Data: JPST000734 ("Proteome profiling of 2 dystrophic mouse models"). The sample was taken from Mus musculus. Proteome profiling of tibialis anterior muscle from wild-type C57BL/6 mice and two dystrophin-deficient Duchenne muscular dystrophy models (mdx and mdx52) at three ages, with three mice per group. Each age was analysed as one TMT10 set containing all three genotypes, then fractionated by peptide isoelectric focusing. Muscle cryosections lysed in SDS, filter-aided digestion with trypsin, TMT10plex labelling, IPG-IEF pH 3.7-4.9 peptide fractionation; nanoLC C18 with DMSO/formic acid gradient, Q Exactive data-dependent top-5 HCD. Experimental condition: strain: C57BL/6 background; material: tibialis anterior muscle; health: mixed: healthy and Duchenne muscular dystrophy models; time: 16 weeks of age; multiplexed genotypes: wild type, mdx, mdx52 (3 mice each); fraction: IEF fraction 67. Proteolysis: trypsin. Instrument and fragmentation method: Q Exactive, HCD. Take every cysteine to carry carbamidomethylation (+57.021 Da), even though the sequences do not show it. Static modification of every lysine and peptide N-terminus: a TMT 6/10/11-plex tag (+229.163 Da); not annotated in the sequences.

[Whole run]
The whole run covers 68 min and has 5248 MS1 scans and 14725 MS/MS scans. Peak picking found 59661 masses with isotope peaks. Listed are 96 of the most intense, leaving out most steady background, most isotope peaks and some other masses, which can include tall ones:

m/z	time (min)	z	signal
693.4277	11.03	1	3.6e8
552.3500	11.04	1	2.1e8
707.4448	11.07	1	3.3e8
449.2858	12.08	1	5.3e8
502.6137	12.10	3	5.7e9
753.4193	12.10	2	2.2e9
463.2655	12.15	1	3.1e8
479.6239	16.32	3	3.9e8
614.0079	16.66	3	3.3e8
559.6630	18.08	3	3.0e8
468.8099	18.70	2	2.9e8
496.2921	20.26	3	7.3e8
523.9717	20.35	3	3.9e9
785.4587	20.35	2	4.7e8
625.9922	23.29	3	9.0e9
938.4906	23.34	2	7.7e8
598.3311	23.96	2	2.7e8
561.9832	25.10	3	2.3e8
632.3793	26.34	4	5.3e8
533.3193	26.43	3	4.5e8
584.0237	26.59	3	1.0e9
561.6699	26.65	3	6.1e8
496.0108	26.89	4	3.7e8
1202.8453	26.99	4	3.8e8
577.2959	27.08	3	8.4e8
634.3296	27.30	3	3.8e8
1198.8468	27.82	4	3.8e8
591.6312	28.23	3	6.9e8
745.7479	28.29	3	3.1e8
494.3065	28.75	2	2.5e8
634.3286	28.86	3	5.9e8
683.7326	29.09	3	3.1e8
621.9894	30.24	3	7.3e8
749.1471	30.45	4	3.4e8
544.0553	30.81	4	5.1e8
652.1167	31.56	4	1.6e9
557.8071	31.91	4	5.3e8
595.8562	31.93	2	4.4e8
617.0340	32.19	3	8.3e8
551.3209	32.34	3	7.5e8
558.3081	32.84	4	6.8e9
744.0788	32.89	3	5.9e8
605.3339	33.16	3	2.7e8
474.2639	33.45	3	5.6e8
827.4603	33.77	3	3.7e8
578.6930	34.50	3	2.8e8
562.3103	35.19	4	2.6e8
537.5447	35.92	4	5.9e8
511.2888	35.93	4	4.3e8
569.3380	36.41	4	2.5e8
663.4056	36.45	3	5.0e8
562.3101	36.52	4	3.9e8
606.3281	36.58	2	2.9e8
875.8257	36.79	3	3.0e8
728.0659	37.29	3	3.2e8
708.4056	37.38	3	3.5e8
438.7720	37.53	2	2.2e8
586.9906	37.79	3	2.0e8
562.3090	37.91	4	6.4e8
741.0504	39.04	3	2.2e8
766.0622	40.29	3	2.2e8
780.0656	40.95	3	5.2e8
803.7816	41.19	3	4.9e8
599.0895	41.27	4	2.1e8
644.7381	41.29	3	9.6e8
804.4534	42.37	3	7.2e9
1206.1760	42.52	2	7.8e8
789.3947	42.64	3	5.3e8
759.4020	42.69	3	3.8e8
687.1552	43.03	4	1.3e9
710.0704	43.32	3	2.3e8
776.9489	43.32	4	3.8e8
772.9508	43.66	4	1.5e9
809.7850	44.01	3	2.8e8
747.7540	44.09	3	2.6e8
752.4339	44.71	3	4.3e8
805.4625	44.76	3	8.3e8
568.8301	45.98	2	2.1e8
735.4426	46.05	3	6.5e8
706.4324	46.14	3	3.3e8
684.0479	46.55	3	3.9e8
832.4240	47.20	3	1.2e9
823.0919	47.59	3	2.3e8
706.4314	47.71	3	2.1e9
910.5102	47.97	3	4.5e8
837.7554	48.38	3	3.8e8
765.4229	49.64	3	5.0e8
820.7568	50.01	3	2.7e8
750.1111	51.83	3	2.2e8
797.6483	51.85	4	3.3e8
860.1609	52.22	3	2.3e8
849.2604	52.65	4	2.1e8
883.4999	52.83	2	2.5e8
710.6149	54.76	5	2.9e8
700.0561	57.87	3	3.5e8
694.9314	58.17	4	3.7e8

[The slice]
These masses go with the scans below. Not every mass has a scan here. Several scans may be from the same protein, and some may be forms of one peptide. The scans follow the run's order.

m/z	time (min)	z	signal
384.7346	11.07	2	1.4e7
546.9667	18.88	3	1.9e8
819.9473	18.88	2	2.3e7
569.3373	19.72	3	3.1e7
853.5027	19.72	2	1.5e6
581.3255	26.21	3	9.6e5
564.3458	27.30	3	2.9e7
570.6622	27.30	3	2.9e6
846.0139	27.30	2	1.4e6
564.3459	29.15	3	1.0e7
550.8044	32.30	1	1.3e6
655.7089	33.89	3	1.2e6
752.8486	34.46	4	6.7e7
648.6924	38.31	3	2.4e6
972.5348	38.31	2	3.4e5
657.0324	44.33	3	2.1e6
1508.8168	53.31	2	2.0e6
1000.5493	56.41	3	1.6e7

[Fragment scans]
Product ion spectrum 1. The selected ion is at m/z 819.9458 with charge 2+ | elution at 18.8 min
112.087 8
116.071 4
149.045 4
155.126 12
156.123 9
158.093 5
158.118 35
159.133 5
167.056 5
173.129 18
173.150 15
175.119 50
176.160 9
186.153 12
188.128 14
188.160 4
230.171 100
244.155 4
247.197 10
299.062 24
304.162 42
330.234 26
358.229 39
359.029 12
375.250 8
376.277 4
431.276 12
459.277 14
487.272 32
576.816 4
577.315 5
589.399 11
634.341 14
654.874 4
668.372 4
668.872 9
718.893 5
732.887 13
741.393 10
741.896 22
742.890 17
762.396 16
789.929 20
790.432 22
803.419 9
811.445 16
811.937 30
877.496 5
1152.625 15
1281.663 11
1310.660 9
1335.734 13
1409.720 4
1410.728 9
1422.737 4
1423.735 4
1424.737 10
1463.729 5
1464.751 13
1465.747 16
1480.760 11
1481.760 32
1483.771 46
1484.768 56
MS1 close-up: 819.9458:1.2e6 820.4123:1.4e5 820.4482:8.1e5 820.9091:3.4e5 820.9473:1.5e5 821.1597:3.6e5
Likeliest peptide: QEFQSKEER - near certain, 98%
Protein: Titin (Ttn, A2ASS6)
Peak assignments: {"immonium R-NH3": 112.087, "y1-NH3": 158.093, "y1": 175.119, "tag ion": 230.171, "y2": 304.162, "a1": 330.234, "b1": 358.229, "a2": 459.277, "b2": 487.272, "y7++": 576.816, "y7++ iso1": 577.315, "b3": 634.341, "b7++": 668.372, "b8++": 732.887, "b4": 762.396, "y5": 877.496, "y7": 1152.625, "y8": 1281.663, "b7": 1335.734}

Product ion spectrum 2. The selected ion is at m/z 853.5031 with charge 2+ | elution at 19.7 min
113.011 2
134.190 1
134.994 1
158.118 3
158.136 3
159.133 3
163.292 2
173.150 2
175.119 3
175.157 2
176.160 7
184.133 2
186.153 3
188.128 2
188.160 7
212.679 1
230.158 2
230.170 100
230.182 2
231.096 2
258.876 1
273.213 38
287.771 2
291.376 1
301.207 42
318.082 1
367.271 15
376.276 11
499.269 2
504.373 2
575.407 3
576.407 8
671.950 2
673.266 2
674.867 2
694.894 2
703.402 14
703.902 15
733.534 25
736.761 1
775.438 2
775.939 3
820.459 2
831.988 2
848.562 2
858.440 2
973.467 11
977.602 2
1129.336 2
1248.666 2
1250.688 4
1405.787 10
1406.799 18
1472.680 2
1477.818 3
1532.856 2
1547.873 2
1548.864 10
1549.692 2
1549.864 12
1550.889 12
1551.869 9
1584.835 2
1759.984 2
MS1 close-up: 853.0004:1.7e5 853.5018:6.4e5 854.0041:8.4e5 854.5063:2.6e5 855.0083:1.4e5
Likeliest peptide: APTTEEDKK - near certain, 98%
Protein: Eukaryotic translation initiation factor 3 subunit C (Eif3c, Q8R1B4)
Peak assignments: {"tag ion": 230.170, "a1": 273.213, "b1": 301.207, "y1": 376.276, "PTTEED internal": 673.266, "y8-NH3++": 694.894, "y8++": 703.402, "y8++ iso1": 703.902, "y2": 733.534, "y3": 848.562, "b6": 858.440, "b7": 973.467, "y4": 977.602, "y8": 1405.787}

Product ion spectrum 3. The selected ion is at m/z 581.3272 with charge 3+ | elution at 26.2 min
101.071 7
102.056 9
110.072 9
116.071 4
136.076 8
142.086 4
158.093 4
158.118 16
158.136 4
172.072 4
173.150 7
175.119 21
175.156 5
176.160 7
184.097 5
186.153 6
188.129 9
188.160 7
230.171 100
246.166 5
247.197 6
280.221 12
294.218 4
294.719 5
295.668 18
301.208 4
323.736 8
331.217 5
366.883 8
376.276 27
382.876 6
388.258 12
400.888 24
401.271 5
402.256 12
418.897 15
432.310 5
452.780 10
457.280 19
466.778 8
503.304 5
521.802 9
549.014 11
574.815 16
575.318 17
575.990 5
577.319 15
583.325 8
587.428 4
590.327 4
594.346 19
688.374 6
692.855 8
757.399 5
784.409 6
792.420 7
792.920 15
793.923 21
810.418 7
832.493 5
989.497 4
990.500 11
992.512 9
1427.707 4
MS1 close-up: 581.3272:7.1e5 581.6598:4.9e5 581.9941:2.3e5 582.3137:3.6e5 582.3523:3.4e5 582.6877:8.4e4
Likeliest peptide: KSEETDW[Dioxidation]K - very likely, 90%
Protein: Titin (Ttn, A2ASS6)
Peak assignments: {"immonium E": 102.056, "tag ion": 230.171, "b1++": 294.218, "y1": 376.276, "b3++": 402.256, "b4++": 466.778, "b6++": 574.815, "prec-H2O+++": 575.318, "y2-NH3": 577.319, "b1": 587.428, "y2": 594.346, "y4": 810.418}

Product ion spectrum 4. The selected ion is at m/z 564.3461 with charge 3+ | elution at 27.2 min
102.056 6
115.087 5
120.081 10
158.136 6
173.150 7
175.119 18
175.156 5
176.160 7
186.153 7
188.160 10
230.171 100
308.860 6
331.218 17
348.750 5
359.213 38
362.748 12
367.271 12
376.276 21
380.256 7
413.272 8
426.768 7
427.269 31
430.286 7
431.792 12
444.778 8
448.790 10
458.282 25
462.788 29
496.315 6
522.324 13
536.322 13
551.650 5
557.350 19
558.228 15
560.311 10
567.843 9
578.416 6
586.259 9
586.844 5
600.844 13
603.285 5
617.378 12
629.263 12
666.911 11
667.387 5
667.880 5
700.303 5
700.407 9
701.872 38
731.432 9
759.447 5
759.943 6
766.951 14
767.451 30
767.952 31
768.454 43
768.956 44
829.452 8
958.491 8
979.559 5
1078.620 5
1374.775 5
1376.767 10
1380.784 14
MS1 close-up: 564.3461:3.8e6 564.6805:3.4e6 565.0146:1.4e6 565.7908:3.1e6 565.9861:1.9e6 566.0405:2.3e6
Likeliest peptide: EVVE[Methyl]EEKK - very likely, 90%
Protein: Myosin-binding protein C, fast-type (Mybpc2, Q5XKE0)
Peak assignments: {"immonium E": 102.056, "tag ion": 230.171, "a1": 331.218, "b1": 359.213, "y2++": 367.271, "y1": 376.276, "a2": 430.286, "y3++": 431.792, "b2": 458.282, "y4++": 496.315, "b3": 557.350, "y5++": 567.843, "y6++": 617.378, "y7++": 666.911, "b4": 700.407, "b5": 829.452, "b6": 958.491}

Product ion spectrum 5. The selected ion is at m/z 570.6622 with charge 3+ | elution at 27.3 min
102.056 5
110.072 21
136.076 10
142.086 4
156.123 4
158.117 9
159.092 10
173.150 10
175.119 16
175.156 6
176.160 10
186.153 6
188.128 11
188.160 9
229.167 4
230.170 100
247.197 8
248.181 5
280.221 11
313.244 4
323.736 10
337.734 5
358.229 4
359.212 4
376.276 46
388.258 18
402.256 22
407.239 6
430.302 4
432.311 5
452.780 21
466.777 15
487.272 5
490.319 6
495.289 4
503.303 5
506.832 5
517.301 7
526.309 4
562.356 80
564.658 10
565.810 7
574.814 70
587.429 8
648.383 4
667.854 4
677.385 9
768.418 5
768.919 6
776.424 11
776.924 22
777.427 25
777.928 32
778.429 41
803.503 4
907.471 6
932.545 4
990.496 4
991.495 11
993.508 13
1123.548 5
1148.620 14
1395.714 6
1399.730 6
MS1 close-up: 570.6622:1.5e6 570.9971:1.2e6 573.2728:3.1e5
Compared with scan 3, this peptide measures about 31.99 Da lighter. Recurring here: that scan's b1, b3++, b4++, b6++ and y1. Shifted by that mass: that scan's y2 to 562.356, y4 to 778.429.
Likeliest peptide: KSEETDWK - near certain, 99%
Protein: Titin (Ttn, A2ASS6)
Peak assignments: {"immonium E": 102.056, "immonium W": 159.092, "tag ion": 230.170, "b2++": 337.734, "y1": 376.276, "b3++": 402.256, "b4++": 466.777, "b5++": 517.301, "y2": 562.356, "prec-H2O+++": 564.658, "b6-H2O++": 565.810, "b6++": 574.814, "b1": 587.429, "b7++": 667.854, "y3": 677.385, "y4": 778.429, "b3": 803.503, "y5": 907.471, "b4": 932.545, "y7": 1123.548, "b6": 1148.620}

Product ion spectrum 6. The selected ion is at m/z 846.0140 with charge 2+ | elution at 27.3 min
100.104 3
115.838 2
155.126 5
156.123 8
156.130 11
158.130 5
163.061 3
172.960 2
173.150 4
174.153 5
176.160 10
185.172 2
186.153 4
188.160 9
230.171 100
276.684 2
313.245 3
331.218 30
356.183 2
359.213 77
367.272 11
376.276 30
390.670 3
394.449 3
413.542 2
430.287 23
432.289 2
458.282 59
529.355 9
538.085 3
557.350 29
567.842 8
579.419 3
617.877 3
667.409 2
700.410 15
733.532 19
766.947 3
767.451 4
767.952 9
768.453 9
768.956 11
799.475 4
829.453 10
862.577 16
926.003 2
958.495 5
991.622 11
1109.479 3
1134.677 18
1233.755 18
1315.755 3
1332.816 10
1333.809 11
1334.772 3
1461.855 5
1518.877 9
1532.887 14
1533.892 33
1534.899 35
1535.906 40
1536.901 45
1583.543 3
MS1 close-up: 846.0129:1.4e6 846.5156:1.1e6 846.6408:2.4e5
Same neutral mass as scan 4, at another charge and at about the same time. Recurring here: scan 4's b1, b2, b3, b4, b5, b6, y1 and y5++.
Likeliest peptide: EVVE[Methyl]EEKK - very likely, 90%
Protein: Myosin-binding protein C, fast-type (Mybpc2, Q5XKE0)
Peak assignments: {"tag ion": 230.171, "a1": 331.218, "b1": 359.213, "y1": 376.276, "a2": 430.287, "b2": 458.282, "a3": 529.355, "b3": 557.350, "y5++": 567.842, "b4": 700.410, "y2": 733.532, "b5": 829.453, "y3": 862.577, "b6": 958.495, "y4": 991.622, "y5": 1134.677, "y6": 1233.755, "b7": 1315.755, "y7": 1332.816, "y7 iso1": 1333.809}

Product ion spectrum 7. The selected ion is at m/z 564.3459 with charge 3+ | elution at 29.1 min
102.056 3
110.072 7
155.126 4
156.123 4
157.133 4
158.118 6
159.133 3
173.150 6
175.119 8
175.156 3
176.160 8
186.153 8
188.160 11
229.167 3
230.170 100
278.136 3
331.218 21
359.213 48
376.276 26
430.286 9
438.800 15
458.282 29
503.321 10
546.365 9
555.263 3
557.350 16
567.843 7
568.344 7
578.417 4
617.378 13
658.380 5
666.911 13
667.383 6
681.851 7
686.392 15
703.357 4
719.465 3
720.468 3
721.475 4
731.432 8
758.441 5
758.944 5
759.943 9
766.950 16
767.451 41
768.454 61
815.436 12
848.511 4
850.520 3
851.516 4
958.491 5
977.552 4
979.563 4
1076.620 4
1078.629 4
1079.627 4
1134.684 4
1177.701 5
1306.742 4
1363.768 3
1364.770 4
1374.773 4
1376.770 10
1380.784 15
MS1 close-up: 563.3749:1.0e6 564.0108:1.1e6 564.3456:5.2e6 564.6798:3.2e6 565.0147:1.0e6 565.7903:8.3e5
Same precursor as scan 4, but 2 min later. A modification may sit on another residue here, which would move the fragments between the two sites. Recurring here: that scan's b1, b2, b3, b6, y1, y5++, y6++ and y7++.
Likeliest peptide: EVVEEE[Methyl]KK - very likely, 90%
Protein: Myosin-binding protein C, fast-type (Mybpc2, Q5XKE0)
Peak assignments: {"immonium E": 102.056, "tag ion": 230.170, "a1": 331.218, "b1": 359.213, "y1": 376.276, "a2": 430.286, "y3++": 438.800, "b2": 458.282, "y4++": 503.321, "b3": 557.350, "y5++": 567.843, "y5++ iso1": 568.344, "y6++": 617.378, "b7++": 658.380, "y7++": 666.911, "b4": 686.392, "b5": 815.436, "b6": 958.491, "y5": 1134.684}

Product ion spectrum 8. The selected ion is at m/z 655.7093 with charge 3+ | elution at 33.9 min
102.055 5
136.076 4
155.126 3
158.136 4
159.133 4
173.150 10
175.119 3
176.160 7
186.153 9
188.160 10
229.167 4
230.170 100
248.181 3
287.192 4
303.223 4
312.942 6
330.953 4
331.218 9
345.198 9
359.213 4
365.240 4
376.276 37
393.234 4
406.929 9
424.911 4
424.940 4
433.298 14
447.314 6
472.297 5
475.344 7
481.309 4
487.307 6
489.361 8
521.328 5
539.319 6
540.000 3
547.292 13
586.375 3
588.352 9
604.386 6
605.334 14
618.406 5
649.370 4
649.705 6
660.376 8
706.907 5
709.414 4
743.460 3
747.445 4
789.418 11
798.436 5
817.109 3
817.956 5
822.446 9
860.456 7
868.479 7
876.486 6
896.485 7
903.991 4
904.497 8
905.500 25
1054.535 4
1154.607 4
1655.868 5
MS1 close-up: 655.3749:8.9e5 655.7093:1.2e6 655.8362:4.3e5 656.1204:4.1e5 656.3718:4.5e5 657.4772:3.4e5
Likeliest peptide: TSELEAASSVREVK at M+1 - near certain, 99%
Protein: Titin (Ttn, A2ASS6)
Peak assignments: {"immonium E": 102.055, "tag ion": 230.170, "a1": 303.223, "b1": 331.218, "y1": 376.276, "y2": 475.344, "b3": 547.292, "y3-H2O": 586.375, "y9++": 588.352, "y3": 604.386, "prec-H2O+++": 649.370, "prec-NH3+++": 649.705, "b4": 660.376, "y11++": 709.414, "y4-NH3": 743.460, "b5": 789.418, "b6": 860.456}

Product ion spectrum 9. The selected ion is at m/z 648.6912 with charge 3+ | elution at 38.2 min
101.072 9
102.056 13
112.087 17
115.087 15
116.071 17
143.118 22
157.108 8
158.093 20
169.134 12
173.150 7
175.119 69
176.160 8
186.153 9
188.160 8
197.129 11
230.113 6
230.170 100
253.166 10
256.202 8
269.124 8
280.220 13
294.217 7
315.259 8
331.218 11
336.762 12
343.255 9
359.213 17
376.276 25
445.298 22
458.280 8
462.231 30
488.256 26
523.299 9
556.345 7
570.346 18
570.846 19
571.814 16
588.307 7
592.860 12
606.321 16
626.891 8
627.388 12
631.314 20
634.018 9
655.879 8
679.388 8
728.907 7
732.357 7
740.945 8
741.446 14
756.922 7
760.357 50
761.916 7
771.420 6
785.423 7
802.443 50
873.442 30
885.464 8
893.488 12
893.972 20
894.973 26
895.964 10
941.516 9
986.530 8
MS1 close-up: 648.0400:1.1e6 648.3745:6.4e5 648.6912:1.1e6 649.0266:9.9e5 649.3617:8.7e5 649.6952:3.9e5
Likeliest peptide: EEE[Methyl]ELLRPVTTTQR - very likely, 90%
Protein: Titin (Ttn, A2ASS6)
Peak assignments: {"immonium Q": 101.072, "immonium E": 102.056, "immonium R-NH3": 112.087, "y1-H2O": 157.108, "y1-NH3": 158.093, "y1": 175.119, "tag ion": 230.170, "a1": 331.218, "b1": 359.213, "b2": 488.256, "b7++": 571.814, "y5-H2O": 588.307, "y10++": 592.860, "y5": 606.321, "b3": 631.314, "y12++": 728.907, "a4": 732.357, "b4": 760.357, "b11-H2O++": 761.916, "y7-NH3": 785.423, "y7": 802.443, "b5": 873.442, "y8-NH3": 941.516, "b6": 986.530}

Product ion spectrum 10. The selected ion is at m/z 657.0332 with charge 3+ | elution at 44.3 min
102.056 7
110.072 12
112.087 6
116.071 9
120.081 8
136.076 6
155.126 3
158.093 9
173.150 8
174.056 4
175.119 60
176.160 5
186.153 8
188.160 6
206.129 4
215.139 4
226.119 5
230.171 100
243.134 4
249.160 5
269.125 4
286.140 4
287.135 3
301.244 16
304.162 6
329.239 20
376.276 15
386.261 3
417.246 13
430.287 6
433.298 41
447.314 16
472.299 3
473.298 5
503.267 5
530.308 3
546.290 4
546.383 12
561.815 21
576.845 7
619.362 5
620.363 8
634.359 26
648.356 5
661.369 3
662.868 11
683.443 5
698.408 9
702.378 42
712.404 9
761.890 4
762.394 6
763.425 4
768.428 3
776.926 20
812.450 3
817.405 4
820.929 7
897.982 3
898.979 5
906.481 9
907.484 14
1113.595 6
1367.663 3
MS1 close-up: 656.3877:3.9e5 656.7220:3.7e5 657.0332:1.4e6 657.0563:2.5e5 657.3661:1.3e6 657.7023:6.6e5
Likeliest peptide: VTW[Dioxidation]FKDGVEIER - very likely, 90%
Protein: Titin (Ttn, A2ASS6)
Peak assignments: {"immonium E": 102.056, "immonium R-NH3": 112.087, "immonium F": 120.081, "y1-NH3": 158.093, "y1": 175.119, "EI-CO internal": 215.139, "tag ion": 230.171, "EI internal": 243.134, "GVE internal": 286.140, "y2-NH3": 287.135, "a1": 301.244, "y2": 304.162, "b1": 329.239, "y3": 417.246, "b2": 430.287, "y4": 546.290, "b5++": 576.845, "a3": 620.363, "b6++": 634.359, "b3": 648.356, "y9++": 661.369, "b7++": 662.868, "y6": 702.378, "b8++": 712.404, "y10-NH3++": 761.890, "y10-NH3++ iso1": 762.394, "b9++": 776.926, "y7": 817.405, "y11++": 820.929, "b11++": 897.982}

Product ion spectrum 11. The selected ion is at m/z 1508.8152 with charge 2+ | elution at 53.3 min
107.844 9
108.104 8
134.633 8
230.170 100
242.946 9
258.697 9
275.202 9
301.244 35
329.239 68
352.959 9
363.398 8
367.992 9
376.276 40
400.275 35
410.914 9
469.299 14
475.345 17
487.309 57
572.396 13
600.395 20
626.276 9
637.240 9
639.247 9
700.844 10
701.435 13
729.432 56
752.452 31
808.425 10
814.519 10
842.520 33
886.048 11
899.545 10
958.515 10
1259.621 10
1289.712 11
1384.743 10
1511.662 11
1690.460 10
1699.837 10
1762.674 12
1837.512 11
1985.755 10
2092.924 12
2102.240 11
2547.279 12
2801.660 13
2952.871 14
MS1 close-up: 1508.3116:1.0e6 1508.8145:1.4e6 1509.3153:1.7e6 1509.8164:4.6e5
Likeliest peptide: VASIEIGPVSGQIM[Oxidation]HAIGEEGGYVK at M+1 - likely, 80%
Protein: Titin (Ttn, A2ASS6), if the peptide is right
Peak assignments: {"tag ion": 230.170, "a1": 301.244, "b1": 329.239, "y1": 376.276, "b2": 400.275, "b3-H2O": 469.299, "y2": 475.345, "b3": 487.309, "a4": 572.396, "b4": 600.395, "b5": 729.432, "y5": 752.452, "a6": 814.519, "b6": 842.520, "b7": 899.545}

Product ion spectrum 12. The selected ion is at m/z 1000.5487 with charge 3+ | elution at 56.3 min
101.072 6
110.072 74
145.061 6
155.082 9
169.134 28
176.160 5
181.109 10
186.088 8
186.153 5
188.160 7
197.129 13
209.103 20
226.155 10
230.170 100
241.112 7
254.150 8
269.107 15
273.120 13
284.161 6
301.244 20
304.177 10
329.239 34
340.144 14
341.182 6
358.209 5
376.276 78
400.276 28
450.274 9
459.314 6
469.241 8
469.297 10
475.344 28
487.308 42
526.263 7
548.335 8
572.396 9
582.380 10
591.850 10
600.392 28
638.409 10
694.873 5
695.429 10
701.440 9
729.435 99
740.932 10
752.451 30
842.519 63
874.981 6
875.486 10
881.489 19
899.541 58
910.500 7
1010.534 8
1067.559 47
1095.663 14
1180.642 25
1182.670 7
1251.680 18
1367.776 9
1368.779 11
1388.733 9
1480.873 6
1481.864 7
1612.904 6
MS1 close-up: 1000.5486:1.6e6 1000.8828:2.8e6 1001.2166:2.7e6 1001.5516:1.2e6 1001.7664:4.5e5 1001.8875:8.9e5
Likeliest peptide: VASIEIGPVSGQIMHAIGEEGGYVK - near certain, 99%
Protein: Titin (Ttn, A2ASS6)
Peak assignments: {"immonium Q": 101.072, "immonium H": 110.072, "SG internal": 145.061, "GP internal": 155.082, "PV-CO internal": 169.134, "HA-CO internal": 181.109, "GQ internal": 186.088, "PV internal": 197.129, "HA internal": 209.103, "tag ion": 230.170, "MH-CO internal": 241.112, "GPV internal": 254.150, "MH internal": 269.107, "SGQ internal": 273.120, "PVS internal": 284.161, "a1": 301.244, "b1": 329.239, "MHA internal": 340.144, "GPVS internal": 341.182, "y1": 376.276, "b2": 400.276, "a3": 459.314, "PVSGQ internal": 469.241, "b3-H2O": 469.297, "y2": 475.344, "b3": 487.308, "a4": 572.396, "b4-H2O": 582.380, "b4": 600.392, "y3": 638.409, "y11++": 694.873, "y4": 695.429, "a5": 701.440, "b5": 729.435, "y5": 752.451, "b6": 842.519, "b15++": 874.981, "b15++ iso1": 875.486, "y6": 881.489, "b7": 899.541, "b16++": 910.500, "y7": 1010.534, "y8": 1067.559, "b9": 1095.663, "y9": 1180.642, "y10": 1251.680, "b12": 1367.776, "b12 iso1": 1368.779, "y11": 1388.733}

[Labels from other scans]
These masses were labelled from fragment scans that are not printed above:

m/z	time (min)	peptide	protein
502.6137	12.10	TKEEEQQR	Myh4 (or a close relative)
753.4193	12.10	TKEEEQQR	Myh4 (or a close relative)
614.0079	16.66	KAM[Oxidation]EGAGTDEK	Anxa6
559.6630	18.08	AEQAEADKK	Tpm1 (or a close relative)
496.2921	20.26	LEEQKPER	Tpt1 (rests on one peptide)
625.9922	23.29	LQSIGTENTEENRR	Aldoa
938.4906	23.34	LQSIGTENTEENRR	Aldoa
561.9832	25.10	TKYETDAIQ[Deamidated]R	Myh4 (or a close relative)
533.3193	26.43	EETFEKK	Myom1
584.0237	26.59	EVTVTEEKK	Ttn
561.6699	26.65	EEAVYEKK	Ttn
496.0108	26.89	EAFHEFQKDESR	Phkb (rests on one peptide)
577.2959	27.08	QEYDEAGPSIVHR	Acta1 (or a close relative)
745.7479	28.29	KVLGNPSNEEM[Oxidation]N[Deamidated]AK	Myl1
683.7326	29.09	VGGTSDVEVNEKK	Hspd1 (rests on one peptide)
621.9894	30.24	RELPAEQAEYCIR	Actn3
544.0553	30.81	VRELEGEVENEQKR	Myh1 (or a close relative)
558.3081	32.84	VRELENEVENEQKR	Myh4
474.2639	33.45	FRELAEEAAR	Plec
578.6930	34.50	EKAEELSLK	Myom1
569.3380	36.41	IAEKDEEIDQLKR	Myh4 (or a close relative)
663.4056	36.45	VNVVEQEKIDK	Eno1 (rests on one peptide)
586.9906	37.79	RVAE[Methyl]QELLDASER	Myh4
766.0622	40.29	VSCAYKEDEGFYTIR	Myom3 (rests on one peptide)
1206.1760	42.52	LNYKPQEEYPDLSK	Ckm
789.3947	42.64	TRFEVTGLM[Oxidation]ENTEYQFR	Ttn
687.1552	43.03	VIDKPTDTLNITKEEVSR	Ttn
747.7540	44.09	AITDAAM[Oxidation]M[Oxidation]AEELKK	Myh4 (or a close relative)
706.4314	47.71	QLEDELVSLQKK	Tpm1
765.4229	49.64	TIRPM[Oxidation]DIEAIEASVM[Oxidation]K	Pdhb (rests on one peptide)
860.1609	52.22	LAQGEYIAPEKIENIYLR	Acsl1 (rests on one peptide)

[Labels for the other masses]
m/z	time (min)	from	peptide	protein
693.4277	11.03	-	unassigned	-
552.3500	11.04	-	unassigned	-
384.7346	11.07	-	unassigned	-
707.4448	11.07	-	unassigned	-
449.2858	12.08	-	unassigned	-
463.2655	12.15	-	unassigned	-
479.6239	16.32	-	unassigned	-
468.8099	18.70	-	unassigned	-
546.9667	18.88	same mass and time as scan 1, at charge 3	QEFQSKEER	Ttn
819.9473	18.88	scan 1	QEFQSKEER	Ttn
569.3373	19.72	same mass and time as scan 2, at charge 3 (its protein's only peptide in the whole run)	APTTEEDKK	Eif3c (rests on one peptide)
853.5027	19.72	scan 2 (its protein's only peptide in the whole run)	APTTEEDKK	Eif3c (rests on one peptide)
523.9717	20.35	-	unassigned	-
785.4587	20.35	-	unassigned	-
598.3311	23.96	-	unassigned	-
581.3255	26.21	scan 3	KSEETDW[Dioxidation]K	Ttn
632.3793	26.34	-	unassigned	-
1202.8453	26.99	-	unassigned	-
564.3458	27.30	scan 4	EVVE[Methyl]EEKK	Mybpc2
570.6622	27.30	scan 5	KSEETDWK	Ttn
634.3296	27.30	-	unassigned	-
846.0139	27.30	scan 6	EVVE[Methyl]EEKK	Mybpc2
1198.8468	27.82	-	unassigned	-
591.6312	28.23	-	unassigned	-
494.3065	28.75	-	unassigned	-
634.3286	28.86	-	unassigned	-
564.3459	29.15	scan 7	EVVEEE[Methyl]KK	Mybpc2
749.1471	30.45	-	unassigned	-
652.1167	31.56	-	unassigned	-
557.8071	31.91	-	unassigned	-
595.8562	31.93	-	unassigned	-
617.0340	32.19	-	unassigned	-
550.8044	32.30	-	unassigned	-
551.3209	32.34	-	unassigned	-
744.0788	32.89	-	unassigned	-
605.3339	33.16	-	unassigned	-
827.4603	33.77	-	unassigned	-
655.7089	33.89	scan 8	TSELEAASSVREVK at M+1	Ttn
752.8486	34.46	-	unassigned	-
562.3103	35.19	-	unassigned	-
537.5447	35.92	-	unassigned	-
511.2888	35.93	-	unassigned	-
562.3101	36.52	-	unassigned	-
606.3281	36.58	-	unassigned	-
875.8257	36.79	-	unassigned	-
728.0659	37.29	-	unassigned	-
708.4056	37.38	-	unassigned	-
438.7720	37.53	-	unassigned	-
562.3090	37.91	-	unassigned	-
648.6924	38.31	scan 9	EEE[Methyl]ELLRPVTTTQR	Ttn
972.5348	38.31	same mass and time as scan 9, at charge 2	EEE[Methyl]ELLRPVTTTQR	Ttn
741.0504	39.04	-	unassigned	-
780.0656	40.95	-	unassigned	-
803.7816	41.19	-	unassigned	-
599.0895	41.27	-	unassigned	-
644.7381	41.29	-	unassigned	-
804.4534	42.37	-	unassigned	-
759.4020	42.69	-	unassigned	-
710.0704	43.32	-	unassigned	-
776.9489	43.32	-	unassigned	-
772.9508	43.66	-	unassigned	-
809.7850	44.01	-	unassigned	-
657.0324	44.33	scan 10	VTW[Dioxidation]FKDGVEIER	Ttn
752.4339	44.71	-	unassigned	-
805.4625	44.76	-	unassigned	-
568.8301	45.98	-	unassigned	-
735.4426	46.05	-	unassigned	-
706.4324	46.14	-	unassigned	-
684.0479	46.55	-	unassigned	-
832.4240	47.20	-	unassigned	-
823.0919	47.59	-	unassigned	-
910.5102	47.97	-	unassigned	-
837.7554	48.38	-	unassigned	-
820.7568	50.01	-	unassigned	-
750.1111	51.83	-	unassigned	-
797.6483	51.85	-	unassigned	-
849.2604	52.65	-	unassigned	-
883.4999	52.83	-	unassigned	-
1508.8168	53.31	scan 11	VASIEIGPVSGQIM[Oxidation]HAIGEEGGYVK at M+1 (uncertain)	Ttn, if the peptide is right
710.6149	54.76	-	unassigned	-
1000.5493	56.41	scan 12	VASIEIGPVSGQIMHAIGEEGGYVK	Ttn
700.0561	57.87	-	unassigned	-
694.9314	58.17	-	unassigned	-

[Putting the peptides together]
- Scans 1, 3, 5, 8, 9, 10 and 12: 6 peptides of Titin (Ttn, A2ASS6). These scans cover residues 27913-27920, 29779-29790, 33351-33375, 33681-33689, 33990-34003 and 34291-34304 of its 35213 residues. Scan 11 may belong here too.